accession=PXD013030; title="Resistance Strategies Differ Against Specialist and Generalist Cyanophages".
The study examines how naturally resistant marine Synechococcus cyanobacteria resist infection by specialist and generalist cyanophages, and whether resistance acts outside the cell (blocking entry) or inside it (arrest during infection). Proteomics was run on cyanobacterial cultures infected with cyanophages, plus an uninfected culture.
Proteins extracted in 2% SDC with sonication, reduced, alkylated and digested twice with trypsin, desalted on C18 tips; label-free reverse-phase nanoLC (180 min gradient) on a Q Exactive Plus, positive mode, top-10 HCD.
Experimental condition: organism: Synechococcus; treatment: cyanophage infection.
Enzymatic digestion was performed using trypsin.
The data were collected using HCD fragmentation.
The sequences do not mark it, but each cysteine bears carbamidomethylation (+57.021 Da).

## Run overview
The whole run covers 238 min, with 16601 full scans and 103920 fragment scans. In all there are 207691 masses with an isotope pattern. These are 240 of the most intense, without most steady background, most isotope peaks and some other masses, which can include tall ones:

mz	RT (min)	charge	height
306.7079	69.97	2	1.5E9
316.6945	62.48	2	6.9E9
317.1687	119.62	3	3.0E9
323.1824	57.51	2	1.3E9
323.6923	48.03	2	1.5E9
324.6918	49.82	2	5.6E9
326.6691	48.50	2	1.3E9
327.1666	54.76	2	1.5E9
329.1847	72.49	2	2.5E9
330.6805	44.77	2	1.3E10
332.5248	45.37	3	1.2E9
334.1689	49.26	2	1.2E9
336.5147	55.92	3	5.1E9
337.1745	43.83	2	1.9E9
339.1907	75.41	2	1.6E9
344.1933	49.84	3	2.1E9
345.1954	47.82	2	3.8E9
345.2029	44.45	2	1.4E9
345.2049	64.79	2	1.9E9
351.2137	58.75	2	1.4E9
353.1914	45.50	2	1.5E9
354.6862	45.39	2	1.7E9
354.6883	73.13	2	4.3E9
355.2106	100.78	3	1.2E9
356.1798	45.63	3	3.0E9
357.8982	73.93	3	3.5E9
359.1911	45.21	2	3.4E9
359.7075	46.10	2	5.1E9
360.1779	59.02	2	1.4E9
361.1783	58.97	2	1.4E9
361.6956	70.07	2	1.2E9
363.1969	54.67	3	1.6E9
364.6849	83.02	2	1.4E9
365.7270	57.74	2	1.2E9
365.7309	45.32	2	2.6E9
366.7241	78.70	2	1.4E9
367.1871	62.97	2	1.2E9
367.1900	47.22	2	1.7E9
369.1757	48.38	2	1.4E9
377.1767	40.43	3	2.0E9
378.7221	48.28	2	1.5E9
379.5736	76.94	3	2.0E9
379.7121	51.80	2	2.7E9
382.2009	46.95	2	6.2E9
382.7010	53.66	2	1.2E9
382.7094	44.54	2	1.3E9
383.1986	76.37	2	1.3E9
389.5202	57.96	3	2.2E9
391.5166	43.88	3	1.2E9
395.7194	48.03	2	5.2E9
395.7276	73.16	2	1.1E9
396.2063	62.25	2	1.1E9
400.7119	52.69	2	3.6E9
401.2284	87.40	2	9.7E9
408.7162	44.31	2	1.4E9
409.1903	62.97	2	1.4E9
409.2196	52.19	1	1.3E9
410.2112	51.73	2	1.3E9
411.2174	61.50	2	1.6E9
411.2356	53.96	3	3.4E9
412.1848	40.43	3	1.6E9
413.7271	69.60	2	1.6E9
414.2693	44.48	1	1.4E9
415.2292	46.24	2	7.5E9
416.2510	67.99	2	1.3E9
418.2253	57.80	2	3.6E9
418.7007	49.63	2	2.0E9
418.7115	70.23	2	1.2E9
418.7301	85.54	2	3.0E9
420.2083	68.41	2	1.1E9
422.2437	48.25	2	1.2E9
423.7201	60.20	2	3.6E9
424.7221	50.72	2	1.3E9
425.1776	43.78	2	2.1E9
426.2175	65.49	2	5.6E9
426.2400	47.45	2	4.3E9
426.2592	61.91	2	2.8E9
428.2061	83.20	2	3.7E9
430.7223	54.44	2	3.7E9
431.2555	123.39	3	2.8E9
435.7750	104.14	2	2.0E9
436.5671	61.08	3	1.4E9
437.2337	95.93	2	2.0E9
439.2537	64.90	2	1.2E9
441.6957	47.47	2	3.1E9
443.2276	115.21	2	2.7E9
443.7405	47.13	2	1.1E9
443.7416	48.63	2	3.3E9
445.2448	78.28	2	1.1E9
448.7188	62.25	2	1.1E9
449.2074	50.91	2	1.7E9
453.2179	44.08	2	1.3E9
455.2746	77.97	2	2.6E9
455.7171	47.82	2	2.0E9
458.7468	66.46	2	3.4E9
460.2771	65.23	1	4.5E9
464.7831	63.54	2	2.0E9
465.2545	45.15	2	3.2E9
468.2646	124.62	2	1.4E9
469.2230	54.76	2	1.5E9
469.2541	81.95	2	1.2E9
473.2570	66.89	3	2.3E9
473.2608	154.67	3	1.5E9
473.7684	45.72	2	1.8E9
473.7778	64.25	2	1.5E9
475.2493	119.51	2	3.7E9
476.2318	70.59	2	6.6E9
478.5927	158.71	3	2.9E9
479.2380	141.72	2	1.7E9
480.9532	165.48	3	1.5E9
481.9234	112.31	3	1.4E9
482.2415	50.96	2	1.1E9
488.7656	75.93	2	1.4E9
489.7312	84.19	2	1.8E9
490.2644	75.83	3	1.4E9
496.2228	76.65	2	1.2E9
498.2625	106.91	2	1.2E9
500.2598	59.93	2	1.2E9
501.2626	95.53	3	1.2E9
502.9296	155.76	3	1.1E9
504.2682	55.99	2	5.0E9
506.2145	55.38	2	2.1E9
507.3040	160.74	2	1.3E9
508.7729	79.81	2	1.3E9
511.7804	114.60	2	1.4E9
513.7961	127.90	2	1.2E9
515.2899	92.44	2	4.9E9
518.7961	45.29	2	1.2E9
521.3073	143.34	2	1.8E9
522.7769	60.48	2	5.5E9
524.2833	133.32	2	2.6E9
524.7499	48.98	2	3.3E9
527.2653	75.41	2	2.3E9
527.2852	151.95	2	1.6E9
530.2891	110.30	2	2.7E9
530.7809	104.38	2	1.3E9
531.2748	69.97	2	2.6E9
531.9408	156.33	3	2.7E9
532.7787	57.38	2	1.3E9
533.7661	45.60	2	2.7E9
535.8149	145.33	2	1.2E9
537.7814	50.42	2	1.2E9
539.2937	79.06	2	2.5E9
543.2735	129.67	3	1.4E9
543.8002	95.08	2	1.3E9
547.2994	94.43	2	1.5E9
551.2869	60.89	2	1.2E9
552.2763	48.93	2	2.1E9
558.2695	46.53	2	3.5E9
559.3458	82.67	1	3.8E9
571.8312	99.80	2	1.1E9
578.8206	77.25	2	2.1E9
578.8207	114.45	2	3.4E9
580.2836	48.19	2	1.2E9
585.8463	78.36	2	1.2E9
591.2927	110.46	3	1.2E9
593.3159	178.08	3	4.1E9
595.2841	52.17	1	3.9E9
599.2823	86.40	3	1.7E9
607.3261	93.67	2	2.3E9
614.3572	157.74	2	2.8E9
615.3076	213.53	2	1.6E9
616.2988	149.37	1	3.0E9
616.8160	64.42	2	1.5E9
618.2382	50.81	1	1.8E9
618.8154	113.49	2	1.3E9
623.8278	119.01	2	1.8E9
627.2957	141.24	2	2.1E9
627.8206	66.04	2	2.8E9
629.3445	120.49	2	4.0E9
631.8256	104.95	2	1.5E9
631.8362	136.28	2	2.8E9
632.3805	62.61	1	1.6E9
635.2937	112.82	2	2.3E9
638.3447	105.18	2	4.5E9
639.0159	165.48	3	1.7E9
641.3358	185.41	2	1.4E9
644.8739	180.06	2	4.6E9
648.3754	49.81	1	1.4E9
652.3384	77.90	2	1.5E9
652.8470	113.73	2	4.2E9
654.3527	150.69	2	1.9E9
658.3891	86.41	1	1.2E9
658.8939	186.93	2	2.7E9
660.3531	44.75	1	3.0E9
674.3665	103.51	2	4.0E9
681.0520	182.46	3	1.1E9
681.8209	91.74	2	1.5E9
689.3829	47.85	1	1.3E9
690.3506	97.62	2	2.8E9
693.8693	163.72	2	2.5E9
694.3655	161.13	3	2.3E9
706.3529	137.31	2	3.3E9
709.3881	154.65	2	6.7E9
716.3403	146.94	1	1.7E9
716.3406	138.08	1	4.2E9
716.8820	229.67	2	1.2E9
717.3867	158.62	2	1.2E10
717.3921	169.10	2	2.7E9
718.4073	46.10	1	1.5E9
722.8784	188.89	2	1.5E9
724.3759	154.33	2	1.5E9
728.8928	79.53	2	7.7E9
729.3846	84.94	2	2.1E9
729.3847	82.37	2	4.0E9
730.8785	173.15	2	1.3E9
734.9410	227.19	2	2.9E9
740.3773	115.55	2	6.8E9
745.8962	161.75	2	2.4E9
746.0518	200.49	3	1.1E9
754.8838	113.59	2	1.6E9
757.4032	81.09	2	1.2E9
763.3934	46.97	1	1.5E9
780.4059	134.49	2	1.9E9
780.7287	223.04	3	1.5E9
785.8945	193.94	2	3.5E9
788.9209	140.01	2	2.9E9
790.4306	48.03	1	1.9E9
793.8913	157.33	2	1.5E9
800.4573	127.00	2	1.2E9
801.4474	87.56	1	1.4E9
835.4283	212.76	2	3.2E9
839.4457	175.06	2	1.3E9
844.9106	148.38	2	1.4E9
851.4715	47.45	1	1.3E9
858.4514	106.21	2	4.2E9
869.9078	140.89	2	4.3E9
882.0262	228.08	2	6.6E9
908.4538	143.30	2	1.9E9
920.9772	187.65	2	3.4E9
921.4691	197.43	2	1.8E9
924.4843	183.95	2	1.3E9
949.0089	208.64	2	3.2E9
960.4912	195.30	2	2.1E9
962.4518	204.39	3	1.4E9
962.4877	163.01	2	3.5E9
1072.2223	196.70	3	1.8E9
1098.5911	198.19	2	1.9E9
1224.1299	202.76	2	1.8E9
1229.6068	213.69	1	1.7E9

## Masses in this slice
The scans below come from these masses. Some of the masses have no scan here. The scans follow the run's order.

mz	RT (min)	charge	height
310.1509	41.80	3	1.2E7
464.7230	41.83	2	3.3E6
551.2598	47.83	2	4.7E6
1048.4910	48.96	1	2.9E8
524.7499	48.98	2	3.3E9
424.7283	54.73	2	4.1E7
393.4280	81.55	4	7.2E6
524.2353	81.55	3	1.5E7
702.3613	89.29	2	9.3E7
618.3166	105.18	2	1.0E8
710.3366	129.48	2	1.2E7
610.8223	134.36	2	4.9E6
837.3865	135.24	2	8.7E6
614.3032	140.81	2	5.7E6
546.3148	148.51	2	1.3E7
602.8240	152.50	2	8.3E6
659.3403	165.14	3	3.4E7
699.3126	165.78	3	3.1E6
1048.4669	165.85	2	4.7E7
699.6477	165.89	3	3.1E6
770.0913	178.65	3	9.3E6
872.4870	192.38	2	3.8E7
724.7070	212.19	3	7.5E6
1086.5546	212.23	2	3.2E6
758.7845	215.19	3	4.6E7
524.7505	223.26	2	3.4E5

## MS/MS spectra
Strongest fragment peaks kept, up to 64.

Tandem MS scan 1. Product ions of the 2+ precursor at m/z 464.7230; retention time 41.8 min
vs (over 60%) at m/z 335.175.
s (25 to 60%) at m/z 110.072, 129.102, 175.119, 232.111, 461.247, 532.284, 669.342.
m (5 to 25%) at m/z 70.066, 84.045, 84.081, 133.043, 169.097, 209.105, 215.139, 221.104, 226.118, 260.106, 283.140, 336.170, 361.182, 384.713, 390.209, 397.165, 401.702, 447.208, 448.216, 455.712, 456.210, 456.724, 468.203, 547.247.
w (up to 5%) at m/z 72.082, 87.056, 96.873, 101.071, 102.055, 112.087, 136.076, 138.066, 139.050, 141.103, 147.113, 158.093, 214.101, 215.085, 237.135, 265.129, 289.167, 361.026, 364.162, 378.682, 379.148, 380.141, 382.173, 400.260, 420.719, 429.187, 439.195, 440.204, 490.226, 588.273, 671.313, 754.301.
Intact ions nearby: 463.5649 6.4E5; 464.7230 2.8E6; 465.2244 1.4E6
Fragment annotation: 175.119 = y1, 390.209 = y3, 461.247 = y4, 532.284 = y5, 669.342 = y6, 335.175 = y6(2+), 384.713 = y7(2+), 260.106 = b2, 397.165 = b3, 468.203 = b4, 158.093 = y1-17, 133.043 = a1, 232.111 = a2, 440.204 = a4, 456.210 = parent-17(2+), 209.105 = internal-HA, 237.135 = internal-VH, 72.082 = immonium V, 84.045 = immonium Q-17, 101.071 = immonium Q, 110.072 = immonium H, 112.087 = immonium R-17
Match: CVHAASQR
P(correct): 90%
Lower-ranked matches: nothing close

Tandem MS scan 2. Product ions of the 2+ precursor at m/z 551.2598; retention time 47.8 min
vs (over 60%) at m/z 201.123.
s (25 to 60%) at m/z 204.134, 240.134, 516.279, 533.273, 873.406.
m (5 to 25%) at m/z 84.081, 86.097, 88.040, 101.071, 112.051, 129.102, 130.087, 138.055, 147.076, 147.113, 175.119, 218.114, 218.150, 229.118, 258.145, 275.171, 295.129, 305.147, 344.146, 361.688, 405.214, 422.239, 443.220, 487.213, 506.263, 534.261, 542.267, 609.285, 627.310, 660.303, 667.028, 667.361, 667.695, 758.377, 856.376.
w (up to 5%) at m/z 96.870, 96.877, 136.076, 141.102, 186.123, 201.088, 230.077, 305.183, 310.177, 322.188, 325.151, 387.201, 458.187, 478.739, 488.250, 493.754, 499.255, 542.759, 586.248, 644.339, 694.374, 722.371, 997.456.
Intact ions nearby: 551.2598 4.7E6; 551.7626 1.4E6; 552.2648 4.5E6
Fragment annotation: 147.113 = y1, 218.150 = y2, 305.183 = y3, 516.279 = y5, 644.339 = y6, 758.377 = y7, 873.406 = y8, 493.754 = y9(2+), 229.118 = b2, 344.146 = b3, 458.187 = b4, 586.248 = b5, 129.102 = y1-18, 130.087 = y1-17, 499.255 = y5-17, 627.310 = y6-17, 856.376 = y8-17, 88.040 = a1, 201.123 = a2, 230.077 = internal-DN, 84.081 = immonium K-17, 86.097 = immonium L/I, 101.071 = immonium Q
Match: DIDNQPNSAK
P(correct): 90%
Lower-ranked matches: nothing close

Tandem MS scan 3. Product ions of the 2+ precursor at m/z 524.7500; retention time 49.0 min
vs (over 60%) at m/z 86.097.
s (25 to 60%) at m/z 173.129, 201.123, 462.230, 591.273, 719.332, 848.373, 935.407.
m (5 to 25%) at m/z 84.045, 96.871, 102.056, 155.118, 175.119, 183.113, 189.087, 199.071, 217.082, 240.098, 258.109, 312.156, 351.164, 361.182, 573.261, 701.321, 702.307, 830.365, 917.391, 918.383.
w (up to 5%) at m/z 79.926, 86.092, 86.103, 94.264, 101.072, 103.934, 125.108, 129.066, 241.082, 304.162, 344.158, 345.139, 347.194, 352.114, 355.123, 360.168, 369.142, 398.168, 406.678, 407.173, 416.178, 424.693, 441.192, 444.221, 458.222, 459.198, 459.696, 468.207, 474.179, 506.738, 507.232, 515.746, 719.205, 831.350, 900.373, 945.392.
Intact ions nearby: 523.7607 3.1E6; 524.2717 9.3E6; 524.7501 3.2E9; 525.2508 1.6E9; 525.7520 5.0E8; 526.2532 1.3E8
Fragment annotation: 175.119 = y1, 304.162 = y2, 361.182 = y3, 462.230 = y4, 591.273 = y5, 719.332 = y6, 360.168 = y6(2+), 848.373 = y7, 424.693 = y7(2+), 935.407 = y8, 468.207 = y8(2+), 201.123 = b2, 458.222 = b4, 344.158 = y3-17, 444.221 = y4-18, 573.261 = y5-18, 701.321 = y6-18, 702.307 = y6-17, 351.164 = y6-18(2+), 830.365 = y7-18, 831.350 = y7-17, 416.178 = y7-17(2+), 917.391 = y8-18, 918.383 = y8-17, 459.198 = y8-18(2+), 459.696 = y8-17(2+), 183.113 = b2-18, 312.156 = b3-18, 173.129 = a2, 515.746 = parent-18(2+), 189.087 = internal-SE-28, 199.071 = internal-SE-18, 217.082 = internal-SE, 240.098 = internal-EQ-18, 258.109 = internal-EQ, 345.139 = internal-SEQ, 474.179 = internal-SEQE, 84.045 = immonium E-18, 86.097 = immonium L/I, 101.072 = immonium Q, 102.056 = immonium E
Match: LSEQETGER
P(correct): 99%
Lower-ranked matches: nothing close

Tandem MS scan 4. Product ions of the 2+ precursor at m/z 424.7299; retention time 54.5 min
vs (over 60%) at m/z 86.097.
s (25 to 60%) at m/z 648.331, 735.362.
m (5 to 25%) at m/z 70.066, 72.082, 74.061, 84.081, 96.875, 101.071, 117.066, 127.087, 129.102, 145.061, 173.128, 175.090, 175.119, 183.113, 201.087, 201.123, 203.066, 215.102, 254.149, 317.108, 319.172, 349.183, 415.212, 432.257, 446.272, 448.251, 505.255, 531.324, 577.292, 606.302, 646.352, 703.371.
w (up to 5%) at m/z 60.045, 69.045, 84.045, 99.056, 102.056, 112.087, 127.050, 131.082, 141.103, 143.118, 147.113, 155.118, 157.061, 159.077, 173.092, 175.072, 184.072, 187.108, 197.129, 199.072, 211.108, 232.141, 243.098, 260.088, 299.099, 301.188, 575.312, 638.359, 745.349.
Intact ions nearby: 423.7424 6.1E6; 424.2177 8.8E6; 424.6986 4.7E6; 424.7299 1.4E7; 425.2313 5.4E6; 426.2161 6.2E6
Fragment annotation: 175.119 = y1, 349.183 = y3, 448.251 = y4, 577.292 = y5, 648.331 = y6, 735.362 = y7, 201.123 = b2, 183.113 = b2-18, 254.149 = b3-18, 173.128 = a2, 131.082 = internal-SA-28, 157.061 = internal-SS-18, 159.077 = internal-SA, 173.092 = internal-AE-28, 175.072 = internal-SS, 187.108 = internal-VS, 201.087 = internal-AE, 60.045 = immonium S, 72.082 = immonium V, 84.045 = immonium E-18, 86.097 = immonium L/I, 102.056 = immonium E, 112.087 = immonium R-17
Match: LSAEVSSR
P(correct): 99%
Lower-ranked matches: nothing close

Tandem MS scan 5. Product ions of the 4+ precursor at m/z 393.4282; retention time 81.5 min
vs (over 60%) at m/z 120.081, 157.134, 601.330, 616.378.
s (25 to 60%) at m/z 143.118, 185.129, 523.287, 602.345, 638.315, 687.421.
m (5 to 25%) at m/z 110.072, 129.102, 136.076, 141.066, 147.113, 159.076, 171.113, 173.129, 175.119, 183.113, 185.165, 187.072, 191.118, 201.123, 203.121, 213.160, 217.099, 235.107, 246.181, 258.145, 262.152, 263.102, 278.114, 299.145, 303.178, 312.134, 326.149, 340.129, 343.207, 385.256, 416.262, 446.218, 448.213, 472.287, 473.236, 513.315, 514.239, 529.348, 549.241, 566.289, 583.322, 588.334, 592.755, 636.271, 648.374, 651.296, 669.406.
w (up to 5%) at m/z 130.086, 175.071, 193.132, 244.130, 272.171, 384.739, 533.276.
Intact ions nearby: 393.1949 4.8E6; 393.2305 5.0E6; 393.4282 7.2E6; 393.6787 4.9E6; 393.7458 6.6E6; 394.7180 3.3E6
Fragment annotation: 175.119 = y1, 262.152 = y2, 514.239 = y4, 651.296 = y5, 326.149 = y5(2+), 448.213 = y7(2+), 299.145 = y7(3+), 549.241 = y9(2+), 592.755 = y10(2+), 636.271 = y11(2+), 187.072 = b2, 159.076 = a2, 110.072 = immonium H, 120.081 = immonium F
Match: ADLSSSDPFHHDSR
P(correct): 99%
Lower-ranked matches: nothing close
Further peaks fit a co-eluting peptide: VASLLQR [z=2] - 171.113 = b2, 258.145 = b3, 303.178 = y2, 416.262 = y3, 529.348 = y4, 616.378 = y5

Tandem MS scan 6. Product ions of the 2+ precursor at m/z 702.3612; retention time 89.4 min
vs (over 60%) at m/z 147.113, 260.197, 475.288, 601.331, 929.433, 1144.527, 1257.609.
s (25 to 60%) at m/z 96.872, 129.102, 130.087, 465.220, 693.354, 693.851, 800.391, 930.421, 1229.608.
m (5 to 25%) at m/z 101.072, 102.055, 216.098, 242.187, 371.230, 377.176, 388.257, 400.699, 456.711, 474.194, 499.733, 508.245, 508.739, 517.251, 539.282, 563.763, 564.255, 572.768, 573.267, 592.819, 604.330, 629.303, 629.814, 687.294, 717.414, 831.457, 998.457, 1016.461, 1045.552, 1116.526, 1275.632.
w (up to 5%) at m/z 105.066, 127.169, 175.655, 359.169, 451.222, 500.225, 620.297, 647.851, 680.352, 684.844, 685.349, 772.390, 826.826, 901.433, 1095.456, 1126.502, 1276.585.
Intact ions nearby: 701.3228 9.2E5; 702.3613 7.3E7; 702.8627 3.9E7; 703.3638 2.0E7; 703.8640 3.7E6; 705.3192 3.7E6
Fragment annotation: 147.113 = y1, 260.197 = y2, 388.257 = y3, 475.288 = y4, 604.330 = y5, 717.414 = y6, 831.457 = y7, 1045.552 = y9, 601.331 = y10(2+), 359.169 = b3, 474.194 = b4, 573.267 = b5, 800.391 = b7, 400.699 = b7(2+), 929.433 = b8, 465.220 = b8(2+), 1016.461 = b9, 508.739 = b9(2+), 1144.527 = b10, 572.768 = b10(2+), 1257.609 = b11, 629.303 = b11(2+), 129.102 = y1-18, 130.087 = y1-17, 242.187 = y2-18, 371.230 = y3-17, 592.819 = y10-17(2+), 456.711 = b8-17(2+), 998.457 = b9-18, 499.733 = b9-18(2+), 500.225 = b9-17(2+), 1126.502 = b10-18, 563.763 = b10-18(2+), 564.255 = b10-17(2+), 620.297 = b11-18(2+), 772.390 = a7, 901.433 = a8, 1116.526 = a10, 1229.608 = a11, 693.354 = parent-18(2+), 693.851 = parent-17(2+), 216.098 = internal-SQ, 101.072 = immonium Q, 102.055 = immonium E
Match: SDRDVNLESQLK
P(correct): 99%
Lower-ranked matches: nothing close

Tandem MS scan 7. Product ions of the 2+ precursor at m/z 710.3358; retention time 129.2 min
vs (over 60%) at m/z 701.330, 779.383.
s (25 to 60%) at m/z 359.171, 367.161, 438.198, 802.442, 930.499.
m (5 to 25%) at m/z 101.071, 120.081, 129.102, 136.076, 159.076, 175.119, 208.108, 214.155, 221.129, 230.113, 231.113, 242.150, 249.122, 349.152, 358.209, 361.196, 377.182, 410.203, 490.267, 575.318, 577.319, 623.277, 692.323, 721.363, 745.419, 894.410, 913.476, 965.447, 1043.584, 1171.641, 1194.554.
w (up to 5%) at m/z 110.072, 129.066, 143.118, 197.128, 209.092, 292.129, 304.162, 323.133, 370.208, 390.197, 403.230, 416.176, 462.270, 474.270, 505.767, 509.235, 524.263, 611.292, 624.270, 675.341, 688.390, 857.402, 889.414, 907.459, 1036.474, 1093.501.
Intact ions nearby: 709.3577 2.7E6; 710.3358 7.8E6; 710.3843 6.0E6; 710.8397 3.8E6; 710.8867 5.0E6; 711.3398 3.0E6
Fragment annotation: 175.119 = y1, 361.196 = y2, 524.263 = y3, 611.292 = y4, 779.383 = y6, 390.197 = y6(2+), 894.410 = y7, 965.447 = y8, 1036.474 = y9, 1093.501 = y10, 1194.554 = y11, 208.108 = b2-18, 209.092 = b2-17, 367.161 = b4-17, 438.198 = b5-17, 509.235 = b6-17, 623.277 = b7-18, 624.270 = b7-17, 101.071 = a1, 701.330 = parent-18(2+), 129.066 = internal-GA, 159.076 = internal-TG, 230.113 = internal-TGA, 136.076 = immonium Y
Match: QPTGAADPASYWR
P(correct): 99%
Lower-ranked matches: nothing close
Further peaks fit a co-eluting peptide: FTQIQGGLTAVER [z=2] - 249.122 = b2, 304.162 = y2, 377.182 = b3, 403.230 = y3, 474.270 = y4, 490.267 = b4, 575.318 = y5, 675.341 = b6, 745.419 = y7, 802.442 = y8, 930.499 = y9, 1043.584 = y10, 1171.641 = y11

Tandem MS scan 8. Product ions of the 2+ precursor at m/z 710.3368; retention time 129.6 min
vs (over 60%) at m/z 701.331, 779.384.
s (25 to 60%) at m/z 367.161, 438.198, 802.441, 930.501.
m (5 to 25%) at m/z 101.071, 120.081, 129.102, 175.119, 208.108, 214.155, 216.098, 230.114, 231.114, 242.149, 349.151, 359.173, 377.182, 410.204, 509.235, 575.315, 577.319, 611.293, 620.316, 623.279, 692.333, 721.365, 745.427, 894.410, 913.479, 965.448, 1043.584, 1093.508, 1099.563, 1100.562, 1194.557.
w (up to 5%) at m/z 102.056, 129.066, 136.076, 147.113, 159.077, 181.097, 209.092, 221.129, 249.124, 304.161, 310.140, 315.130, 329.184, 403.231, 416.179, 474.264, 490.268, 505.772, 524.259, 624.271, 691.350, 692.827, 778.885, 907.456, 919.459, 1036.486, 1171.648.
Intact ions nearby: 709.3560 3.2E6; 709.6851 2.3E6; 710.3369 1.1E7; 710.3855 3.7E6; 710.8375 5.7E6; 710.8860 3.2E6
The same precursor as scan 7 and at about the same time. Recurring here: scan 7's y3, y4, y6, y7, y8, y9, y10 and y11.
Fragment annotation: 175.119 = y1, 524.259 = y3, 611.293 = y4, 779.384 = y6, 894.410 = y7, 965.448 = y8, 1036.486 = y9, 1093.508 = y10, 1194.557 = y11, 208.108 = b2-18, 209.092 = b2-17, 310.140 = b3-17, 367.161 = b4-17, 438.198 = b5-17, 509.235 = b6-17, 623.279 = b7-18, 101.071 = a1, 701.331 = parent-18(2+), 129.066 = internal-GA, 159.077 = internal-TG, 230.114 = internal-TGA, 315.130 = internal-GAAD, 136.076 = immonium Y
Match: QPTGAADPASYWR
P(correct): 99%
Lower-ranked matches: nothing close
Further peaks fit a co-eluting peptide: FTQIQGGLTAVER [z=2] - 249.124 = b2, 304.161 = y2, 377.182 = b3, 403.231 = y3, 474.264 = y4, 490.268 = b4, 575.315 = y5, 802.441 = y8, 930.501 = y9, 1043.584 = y10, 1171.648 = y11

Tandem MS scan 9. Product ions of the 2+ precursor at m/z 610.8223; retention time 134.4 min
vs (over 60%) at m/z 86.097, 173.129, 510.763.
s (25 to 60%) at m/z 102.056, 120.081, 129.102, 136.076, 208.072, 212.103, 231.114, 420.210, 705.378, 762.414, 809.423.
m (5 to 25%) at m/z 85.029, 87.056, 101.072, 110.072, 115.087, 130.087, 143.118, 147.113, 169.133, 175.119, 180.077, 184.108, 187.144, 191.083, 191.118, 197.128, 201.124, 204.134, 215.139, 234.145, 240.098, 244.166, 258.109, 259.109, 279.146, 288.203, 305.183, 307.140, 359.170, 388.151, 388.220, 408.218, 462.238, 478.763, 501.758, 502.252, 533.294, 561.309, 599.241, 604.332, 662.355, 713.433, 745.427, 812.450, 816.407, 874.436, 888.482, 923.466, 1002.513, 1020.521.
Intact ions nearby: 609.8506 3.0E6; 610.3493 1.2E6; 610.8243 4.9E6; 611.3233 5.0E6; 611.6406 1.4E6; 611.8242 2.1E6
Fragment annotation: 147.113 = y1, 244.166 = y2, 462.238 = y4, 561.309 = y5, 662.355 = y6, 809.423 = y7, 923.466 = y8, 1020.521 = y9, 510.763 = y9(2+), 201.124 = b2, 129.102 = y1-18, 130.087 = y1-17, 745.427 = y7-64, 1002.513 = y9-18, 478.763 = y9-64(2+), 501.758 = y9-18(2+), 502.252 = y9-17(2+), 173.129 = a2, 359.170 = internal-PNF, 86.097 = immonium L/I, 87.056 = immonium N, 120.081 = immonium F
Match: SIPNFTVM[Oxidation]APK
P(correct): 99%
Lower-ranked matches: nothing close

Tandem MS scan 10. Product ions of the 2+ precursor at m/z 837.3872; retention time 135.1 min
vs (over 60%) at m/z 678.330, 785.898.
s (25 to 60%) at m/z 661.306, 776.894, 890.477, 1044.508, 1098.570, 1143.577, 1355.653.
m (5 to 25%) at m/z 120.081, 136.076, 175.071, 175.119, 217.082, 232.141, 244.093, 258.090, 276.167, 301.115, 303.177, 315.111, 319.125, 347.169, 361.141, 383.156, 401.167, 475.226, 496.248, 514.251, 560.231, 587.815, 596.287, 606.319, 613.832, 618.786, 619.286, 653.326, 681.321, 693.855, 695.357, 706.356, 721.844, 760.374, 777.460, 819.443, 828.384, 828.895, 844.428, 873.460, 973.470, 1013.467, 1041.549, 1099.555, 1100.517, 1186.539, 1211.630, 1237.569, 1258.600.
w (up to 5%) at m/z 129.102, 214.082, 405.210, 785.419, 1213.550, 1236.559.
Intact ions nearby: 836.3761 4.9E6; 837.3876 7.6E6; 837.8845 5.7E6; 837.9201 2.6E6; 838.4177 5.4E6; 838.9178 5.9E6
Fragment annotation: 175.119 = y1, 232.141 = y2, 347.169 = y3, 475.226 = y4, 661.306 = y5, 760.374 = y6, 873.460 = y7, 1041.549 = y9, 1098.570 = y10, 1258.600 = y11, 1355.653 = y12, 678.330 = y12(2+), 721.844 = y13(2+), 175.071 = b2, 319.125 = b4, 1013.467 = b11, 214.082 = b3-18, 301.115 = b4-18, 828.384 = parent-18(2+), 244.093 = internal-QD, 258.090 = internal-PC, 315.111 = internal-PCG, 596.287 = internal-PCGPAL
Match: SSGSPCGPALVWQDGR
P(correct): 99%
Lower-ranked matches: nothing close
Further peaks fit a co-eluting peptide: DTTTIVAEGNEAAVGAR [z=2] - 217.082 = b2, 303.177 = y3, 844.428 = y9, 973.470 = y10, 1044.508 = y11, 1143.577 = y12

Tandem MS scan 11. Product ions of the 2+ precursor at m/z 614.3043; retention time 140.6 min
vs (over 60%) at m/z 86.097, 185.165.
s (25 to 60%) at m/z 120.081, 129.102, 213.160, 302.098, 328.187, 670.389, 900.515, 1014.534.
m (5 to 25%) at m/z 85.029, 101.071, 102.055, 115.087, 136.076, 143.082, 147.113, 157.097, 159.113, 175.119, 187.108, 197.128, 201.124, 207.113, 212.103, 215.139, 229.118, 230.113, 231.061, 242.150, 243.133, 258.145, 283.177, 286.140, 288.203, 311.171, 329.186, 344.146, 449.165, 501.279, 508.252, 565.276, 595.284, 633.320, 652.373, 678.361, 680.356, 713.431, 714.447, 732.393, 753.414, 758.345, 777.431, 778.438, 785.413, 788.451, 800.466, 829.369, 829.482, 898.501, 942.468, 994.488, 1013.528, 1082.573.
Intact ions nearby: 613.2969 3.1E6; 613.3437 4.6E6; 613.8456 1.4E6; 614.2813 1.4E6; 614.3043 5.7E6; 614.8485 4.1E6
Fragment annotation: 175.119 = y1, 508.252 = y4, 595.284 = y5, 758.345 = y6, 942.468 = y8, 157.097 = b2, 286.140 = b3, 633.320 = b6, 129.102 = a2, 258.145 = a3, 86.097 = immonium L/I, 102.055 = immonium E, 120.081 = immonium F, 136.076 = immonium Y
Match: GVEIAYSFEGR
P(correct): 90%
Lower-ranked matches: nothing close

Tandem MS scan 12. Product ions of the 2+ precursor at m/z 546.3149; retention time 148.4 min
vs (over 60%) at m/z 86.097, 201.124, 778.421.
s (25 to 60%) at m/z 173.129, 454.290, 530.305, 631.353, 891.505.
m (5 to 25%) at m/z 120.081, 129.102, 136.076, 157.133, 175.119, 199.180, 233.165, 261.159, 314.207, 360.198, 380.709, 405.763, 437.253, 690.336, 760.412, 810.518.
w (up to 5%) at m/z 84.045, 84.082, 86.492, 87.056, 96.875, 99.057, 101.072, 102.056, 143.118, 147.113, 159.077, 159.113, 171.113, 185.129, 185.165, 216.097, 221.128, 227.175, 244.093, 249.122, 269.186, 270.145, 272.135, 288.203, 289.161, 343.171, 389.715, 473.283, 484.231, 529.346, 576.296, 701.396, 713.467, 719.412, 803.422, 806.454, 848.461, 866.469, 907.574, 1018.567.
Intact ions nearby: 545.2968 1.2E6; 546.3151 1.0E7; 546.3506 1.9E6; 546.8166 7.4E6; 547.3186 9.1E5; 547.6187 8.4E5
Fragment annotation: 175.119 = y1, 289.161 = y2, 360.198 = y3, 473.283 = y4, 530.305 = y5, 631.353 = y6, 778.421 = y7, 389.715 = y7(2+), 891.505 = y8, 201.124 = b2, 314.207 = b3, 272.135 = y2-17, 343.171 = y3-17, 760.412 = y7-18, 380.709 = y7-18(2+), 437.253 = y8-18(2+), 173.129 = a2, 143.118 = internal-GI-28, 157.133 = internal-IA-28, 159.077 = internal-TG, 171.113 = internal-GI, 185.129 = internal-IA, 199.180 = internal-LI-28, 221.128 = internal-FT-28, 227.175 = internal-LI, 233.165 = internal-IF-28, 249.122 = internal-FT, 261.159 = internal-IF, 86.097 = immonium L/I, 87.056 = immonium N, 120.081 = immonium F
Match: SLIFTGIANR
P(correct): 99%
Lower-ranked matches: nothing close

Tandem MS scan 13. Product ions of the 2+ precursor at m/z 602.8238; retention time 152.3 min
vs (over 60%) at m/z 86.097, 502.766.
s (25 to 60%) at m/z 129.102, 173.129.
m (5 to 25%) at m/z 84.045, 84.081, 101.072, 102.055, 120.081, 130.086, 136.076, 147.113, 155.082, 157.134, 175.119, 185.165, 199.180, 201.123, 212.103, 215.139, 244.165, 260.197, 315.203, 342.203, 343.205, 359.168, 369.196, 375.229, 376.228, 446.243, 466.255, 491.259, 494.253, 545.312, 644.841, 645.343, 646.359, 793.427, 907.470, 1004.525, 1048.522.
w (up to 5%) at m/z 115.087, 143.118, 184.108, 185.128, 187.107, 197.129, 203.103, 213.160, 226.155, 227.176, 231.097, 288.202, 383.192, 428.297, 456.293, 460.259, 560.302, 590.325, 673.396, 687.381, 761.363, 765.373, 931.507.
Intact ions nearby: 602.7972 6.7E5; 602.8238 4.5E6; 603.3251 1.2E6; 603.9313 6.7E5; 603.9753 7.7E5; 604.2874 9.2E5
Against scan 9, this peptide measures about 16.00 Da lighter. Recurring here: scan 9's b2, y1 and y2. Shifted by that mass: scan 9's y4 to 446.243, y5 to 545.312, y6 to 646.359, y7 to 793.427, y8 to 907.470.
Fragment annotation: 147.113 = y1, 244.165 = y2, 315.203 = y3, 446.243 = y4, 545.312 = y5, 646.359 = y6, 793.427 = y7, 907.470 = y8, 1004.525 = y9, 502.766 = y9(2+), 201.123 = b2, 129.102 = y1-18, 130.086 = y1-17, 226.155 = y2-18, 494.253 = y9-17(2+), 173.129 = a2, 184.108 = internal-PN-28, 212.103 = internal-PN, 359.168 = internal-PNF, 84.081 = immonium K-17, 86.097 = immonium L/I, 120.081 = immonium F
Match: SIPNFTVMAPK
P(correct): 99%
Lower-ranked matches: nothing close

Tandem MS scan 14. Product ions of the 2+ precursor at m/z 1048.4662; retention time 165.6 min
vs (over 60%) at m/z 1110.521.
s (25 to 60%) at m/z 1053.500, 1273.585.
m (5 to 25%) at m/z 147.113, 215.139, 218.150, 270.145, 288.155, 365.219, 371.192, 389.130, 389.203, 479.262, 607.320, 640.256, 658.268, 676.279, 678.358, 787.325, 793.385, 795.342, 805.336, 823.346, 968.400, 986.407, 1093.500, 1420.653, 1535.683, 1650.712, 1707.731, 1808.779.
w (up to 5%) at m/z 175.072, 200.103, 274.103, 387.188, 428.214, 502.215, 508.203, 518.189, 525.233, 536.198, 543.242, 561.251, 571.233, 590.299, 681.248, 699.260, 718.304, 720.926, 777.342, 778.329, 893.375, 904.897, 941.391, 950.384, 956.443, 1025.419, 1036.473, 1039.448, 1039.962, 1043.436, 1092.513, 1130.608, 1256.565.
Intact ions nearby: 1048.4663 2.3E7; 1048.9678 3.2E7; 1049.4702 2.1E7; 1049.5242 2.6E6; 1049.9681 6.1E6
Fragment annotation: 147.113 = y1, 218.150 = y2, 365.219 = y3, 479.262 = y4, 607.320 = y5, 678.358 = y6, 793.385 = y7, 956.443 = y8, 1053.500 = y9, 1110.521 = y10, 1273.585 = y11, 1420.653 = y12, 1535.683 = y13, 1650.712 = y14, 1707.731 = y15, 1808.779 = y16, 904.897 = y16(2+), 175.072 = b2, 288.155 = b3, 389.203 = b4, 561.251 = b6, 676.279 = b7, 823.346 = b8, 986.407 = b9, 1043.436 = b10, 590.299 = y5-17, 1036.473 = y9-17, 1092.513 = y10-18, 1093.500 = y10-17, 1256.565 = y11-17, 270.145 = b3-18, 371.192 = b4-18, 428.214 = b5-18, 543.242 = b6-18, 658.268 = b7-18, 805.336 = b8-18, 968.400 = b9-18, 1025.419 = b10-18, 1039.962 = parent-17(2+), 200.103 = internal-AQ, 215.139 = internal-LT, 274.103 = internal-TGD, 387.188 = internal-LTGD, 389.130 = internal-TGDD
Match: SSLTGDDFYGPYDAQNFAK
P(correct): 99%
Lower-ranked matches: nothing close

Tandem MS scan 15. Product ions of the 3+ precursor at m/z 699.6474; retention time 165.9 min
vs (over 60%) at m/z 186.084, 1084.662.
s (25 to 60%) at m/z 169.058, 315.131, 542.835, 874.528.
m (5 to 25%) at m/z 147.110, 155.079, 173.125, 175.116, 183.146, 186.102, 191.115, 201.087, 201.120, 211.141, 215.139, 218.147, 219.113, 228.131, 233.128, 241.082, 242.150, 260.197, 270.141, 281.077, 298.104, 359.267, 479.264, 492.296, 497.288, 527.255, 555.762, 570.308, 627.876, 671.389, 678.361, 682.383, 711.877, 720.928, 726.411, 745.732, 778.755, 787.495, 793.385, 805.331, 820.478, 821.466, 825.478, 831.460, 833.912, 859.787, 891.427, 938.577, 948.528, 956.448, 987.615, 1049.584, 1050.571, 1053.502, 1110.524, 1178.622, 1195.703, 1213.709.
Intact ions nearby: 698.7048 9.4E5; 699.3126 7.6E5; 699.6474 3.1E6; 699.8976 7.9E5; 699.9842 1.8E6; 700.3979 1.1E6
Fragment annotation: 147.110 = y1, 218.147 = y2, 479.264 = y4, 678.361 = y6, 793.385 = y7, 956.448 = y8, 1053.502 = y9, 527.255 = y9(2+), 1110.524 = y10, 555.762 = y10(2+), 201.120 = y2-17, 270.141 = b3-18, 805.331 = b8-18
Match: SSLTGDDFYGPYDAQNFAK isolated at M+1
P(correct): 90%
Lower-ranked matches: nothing close

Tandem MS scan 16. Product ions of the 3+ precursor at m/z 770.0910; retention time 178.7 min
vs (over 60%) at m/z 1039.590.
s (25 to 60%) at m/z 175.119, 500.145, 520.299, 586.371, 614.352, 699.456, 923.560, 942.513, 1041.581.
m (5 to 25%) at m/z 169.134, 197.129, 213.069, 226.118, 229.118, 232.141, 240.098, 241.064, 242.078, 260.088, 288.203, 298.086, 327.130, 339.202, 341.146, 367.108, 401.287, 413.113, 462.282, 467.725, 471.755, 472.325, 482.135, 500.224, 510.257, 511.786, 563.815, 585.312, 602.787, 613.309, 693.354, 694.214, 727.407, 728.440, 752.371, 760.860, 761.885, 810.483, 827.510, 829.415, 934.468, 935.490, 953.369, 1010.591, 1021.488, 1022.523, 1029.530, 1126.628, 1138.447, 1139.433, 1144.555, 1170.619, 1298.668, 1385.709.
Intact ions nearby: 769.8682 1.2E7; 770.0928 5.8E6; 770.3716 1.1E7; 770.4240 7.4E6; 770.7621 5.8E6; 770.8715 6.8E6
Fragment annotation: 614.352 = y5, 923.560 = y8, 462.282 = y8(2+), 1010.591 = y9, 829.415 = b7, 942.513 = b8, 471.755 = b8(2+), 1041.581 = b9, 1170.619 = b10, 1298.668 = b11, 1385.709 = b12, 693.354 = b12(2+), 585.312 = b5-18, 339.202 = internal-LPQ
Match: ALFRDPELVEQSPVLPQLEK
P(correct): 90%
Lower-ranked matches: nothing close

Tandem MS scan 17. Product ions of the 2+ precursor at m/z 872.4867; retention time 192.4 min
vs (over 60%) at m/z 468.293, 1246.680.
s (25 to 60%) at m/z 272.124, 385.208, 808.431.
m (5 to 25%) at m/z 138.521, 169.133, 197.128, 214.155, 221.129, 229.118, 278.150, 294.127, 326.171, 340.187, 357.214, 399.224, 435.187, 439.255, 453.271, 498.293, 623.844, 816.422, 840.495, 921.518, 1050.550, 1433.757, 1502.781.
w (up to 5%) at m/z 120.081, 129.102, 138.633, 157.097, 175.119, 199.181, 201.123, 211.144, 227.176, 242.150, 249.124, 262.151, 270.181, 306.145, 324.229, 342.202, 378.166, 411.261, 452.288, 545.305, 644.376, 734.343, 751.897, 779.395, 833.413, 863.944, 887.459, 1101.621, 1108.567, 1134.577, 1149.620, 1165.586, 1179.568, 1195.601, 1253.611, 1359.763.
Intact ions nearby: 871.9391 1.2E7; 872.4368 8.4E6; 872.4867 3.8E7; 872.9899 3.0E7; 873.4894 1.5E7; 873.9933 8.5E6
Fragment annotation: 175.119 = y1, 468.293 = y4, 808.431 = y8, 921.518 = y9, 1050.550 = y10, 1149.620 = y11, 1246.680 = y12, 623.844 = y12(2+), 1359.763 = y13, 157.097 = b2, 272.124 = b3, 385.208 = b4, 498.293 = b5, 129.102 = a2, 357.214 = a4, 169.133 = internal-PV-28, 197.128 = internal-PV, 199.181 = internal-LI-28, 201.123 = internal-DL-28, 211.144 = internal-IP, 227.176 = internal-LI, 229.118 = internal-DL, 324.229 = internal-LIP, 326.171 = internal-PVE, 340.187 = internal-EIP, 342.202 = internal-DLI, 439.255 = internal-DLIP
Match: GVDLIPVEIPGADPPVR
P(correct): 99%
Lower-ranked matches: nothing close

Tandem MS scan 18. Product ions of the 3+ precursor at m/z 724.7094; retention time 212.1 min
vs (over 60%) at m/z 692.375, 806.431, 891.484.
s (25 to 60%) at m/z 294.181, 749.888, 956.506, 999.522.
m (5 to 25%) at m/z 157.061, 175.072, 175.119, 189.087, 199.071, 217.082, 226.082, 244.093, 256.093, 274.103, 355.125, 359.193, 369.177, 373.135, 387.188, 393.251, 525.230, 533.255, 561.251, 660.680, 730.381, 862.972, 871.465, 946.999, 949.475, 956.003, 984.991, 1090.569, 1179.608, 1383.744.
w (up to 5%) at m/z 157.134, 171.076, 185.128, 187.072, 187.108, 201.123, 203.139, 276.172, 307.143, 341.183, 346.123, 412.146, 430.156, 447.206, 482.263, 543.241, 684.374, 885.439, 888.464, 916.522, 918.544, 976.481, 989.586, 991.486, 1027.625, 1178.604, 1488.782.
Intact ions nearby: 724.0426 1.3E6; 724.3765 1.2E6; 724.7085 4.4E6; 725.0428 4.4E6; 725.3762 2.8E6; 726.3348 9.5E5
Fragment annotation: 294.181 = y2, 393.251 = y3, 684.374 = y6, 888.464 = y8, 1383.744 = y12, 692.375 = y12(2+), 749.888 = y13(2+), 806.431 = y14(2+), 862.972 = y15(2+), 891.484 = y16(2+), 956.003 = y17(2+), 999.522 = y18(2+), 175.072 = b2, 561.251 = b6, 276.172 = y2-18, 946.999 = y17-18(2+), 157.061 = b2-18, 244.093 = b3-18, 373.135 = b4-18, 430.156 = b5-18, 543.241 = b6-18, 533.255 = a6, 187.072 = internal-EG, 189.087 = internal-SE-28, 199.071 = internal-SE-18, 217.082 = internal-SE, 256.093 = internal-SEG-18, 274.103 = internal-SEG, 387.188 = internal-SEGL, 956.506 = y17(2+)+i
Match: SSSEGLIDPLREGFSGFVFK
P(correct): 90%
Lower-ranked matches: nothing close

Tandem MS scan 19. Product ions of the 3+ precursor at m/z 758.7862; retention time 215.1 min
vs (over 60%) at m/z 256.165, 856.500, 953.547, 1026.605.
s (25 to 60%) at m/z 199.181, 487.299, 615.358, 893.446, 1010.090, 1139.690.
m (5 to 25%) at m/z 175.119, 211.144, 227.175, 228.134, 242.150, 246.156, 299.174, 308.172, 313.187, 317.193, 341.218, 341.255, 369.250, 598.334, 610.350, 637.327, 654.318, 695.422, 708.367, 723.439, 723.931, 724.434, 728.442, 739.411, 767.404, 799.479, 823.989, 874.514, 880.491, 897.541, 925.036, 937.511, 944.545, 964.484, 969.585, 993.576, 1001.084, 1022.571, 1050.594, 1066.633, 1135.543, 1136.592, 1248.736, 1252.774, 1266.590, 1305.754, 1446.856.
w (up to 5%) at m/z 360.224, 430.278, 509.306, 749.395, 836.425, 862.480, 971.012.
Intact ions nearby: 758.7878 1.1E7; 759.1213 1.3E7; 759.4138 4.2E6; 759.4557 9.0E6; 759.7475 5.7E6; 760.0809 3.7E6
Fragment annotation: 175.119 = y1, 246.156 = y2, 317.193 = y3, 430.278 = y4, 487.299 = y5, 615.358 = y6, 728.442 = y7, 799.479 = y8, 856.500 = y9, 969.585 = y10, 1026.605 = y11, 1139.690 = y12, 1252.774 = y13, 695.422 = y14(2+), 1446.856 = y15, 723.931 = y15(2+), 823.989 = y17(2+), 874.514 = y18(2+), 925.036 = y19(2+), 953.547 = y20(2+), 1010.090 = y21(2+), 1066.633 = y22(2+), 256.165 = b3, 369.250 = b4, 1022.571 = b11, 1248.736 = b13, 1305.754 = b14, 598.334 = y6-17, 944.545 = y20-18(2+), 1001.084 = y21-18(2+), 509.306 = b6-18, 610.350 = b7-18, 341.255 = a4, 199.181 = internal-LL-28, 227.175 = internal-LL, 228.134 = internal-GIG, 242.150 = internal-IQ, 299.174 = internal-IQG, 308.172 = internal-LGH, 313.187 = internal-AIQ, 341.218 = internal-IGIG, 724.434 = y15(2+)+i
Match: AALLGTTSLGHIIGIGAIQGLAAR
P(correct): 99%
Lower-ranked matches: nothing close

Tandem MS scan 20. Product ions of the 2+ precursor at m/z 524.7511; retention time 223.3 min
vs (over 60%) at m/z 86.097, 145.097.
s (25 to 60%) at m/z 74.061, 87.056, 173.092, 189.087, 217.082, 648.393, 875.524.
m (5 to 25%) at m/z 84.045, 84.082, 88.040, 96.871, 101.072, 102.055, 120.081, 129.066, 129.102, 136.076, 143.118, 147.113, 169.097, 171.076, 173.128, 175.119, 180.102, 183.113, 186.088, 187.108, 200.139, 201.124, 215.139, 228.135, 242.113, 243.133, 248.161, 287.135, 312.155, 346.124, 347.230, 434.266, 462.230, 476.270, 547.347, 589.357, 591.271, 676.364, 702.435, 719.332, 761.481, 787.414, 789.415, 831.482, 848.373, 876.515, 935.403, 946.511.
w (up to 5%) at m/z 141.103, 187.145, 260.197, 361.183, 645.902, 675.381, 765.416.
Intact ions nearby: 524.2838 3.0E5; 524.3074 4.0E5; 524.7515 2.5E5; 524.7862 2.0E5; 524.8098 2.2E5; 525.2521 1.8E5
The same precursor as scan 3, but 174 min later. Shared peaks include scan 3's b2, y1, y3, y4, y5, y6, y7 and y8.
Fragment annotation: 175.119 = y1, 361.183 = y3, 462.230 = y4, 591.271 = y5, 719.332 = y6, 848.373 = y7, 935.403 = y8, 201.124 = b2, 287.135 = y2-17, 183.113 = b2-18, 312.155 = b3-18, 173.128 = a2, 74.061 = immonium T, 84.045 = immonium E-18, 86.097 = immonium L/I, 101.072 = immonium Q, 102.055 = immonium E
Match: LSEQETGER
P(correct): 99%
Lower-ranked matches: nothing close
Further peaks fit a co-eluting peptide: TANITLSVTK [z=2] - 147.113 = y1, 173.092 = b2, 248.161 = y2, 347.230 = y3, 547.347 = y5, 648.393 = y6, 761.481 = y7, 875.524 = y8

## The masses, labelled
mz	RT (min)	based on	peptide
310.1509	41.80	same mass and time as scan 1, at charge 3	CVHAASQR
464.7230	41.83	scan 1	CVHAASQR
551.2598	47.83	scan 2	DIDNQPNSAK
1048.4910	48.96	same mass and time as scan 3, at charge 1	LSEQETGER
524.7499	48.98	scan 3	LSEQETGER
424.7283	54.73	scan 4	LSAEVSSR
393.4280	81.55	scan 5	ADLSSSDPFHHDSR
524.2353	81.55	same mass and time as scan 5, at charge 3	ADLSSSDPFHHDSR
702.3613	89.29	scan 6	SDRDVNLESQLK
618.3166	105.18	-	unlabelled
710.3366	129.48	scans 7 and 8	QPTGAADPASYWR
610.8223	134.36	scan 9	SIPNFTVM[Oxidation]APK
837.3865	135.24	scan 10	SSGSPCGPALVWQDGR
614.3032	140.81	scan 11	GVEIAYSFEGR
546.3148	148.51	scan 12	SLIFTGIANR
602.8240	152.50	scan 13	SIPNFTVMAPK
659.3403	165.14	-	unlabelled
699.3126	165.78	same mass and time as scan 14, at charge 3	SSLTGDDFYGPYDAQNFAK
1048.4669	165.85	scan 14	SSLTGDDFYGPYDAQNFAK
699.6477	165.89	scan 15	SSLTGDDFYGPYDAQNFAK isolated at M+1
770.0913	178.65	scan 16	ALFRDPELVEQSPVLPQLEK
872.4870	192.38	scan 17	GVDLIPVEIPGADPPVR
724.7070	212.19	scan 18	SSSEGLIDPLREGFSGFVFK
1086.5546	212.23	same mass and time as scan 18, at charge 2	SSSEGLIDPLREGFSGFVFK
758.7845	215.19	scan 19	AALLGTTSLGHIIGIGAIQGLAAR
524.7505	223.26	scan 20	LSEQETGER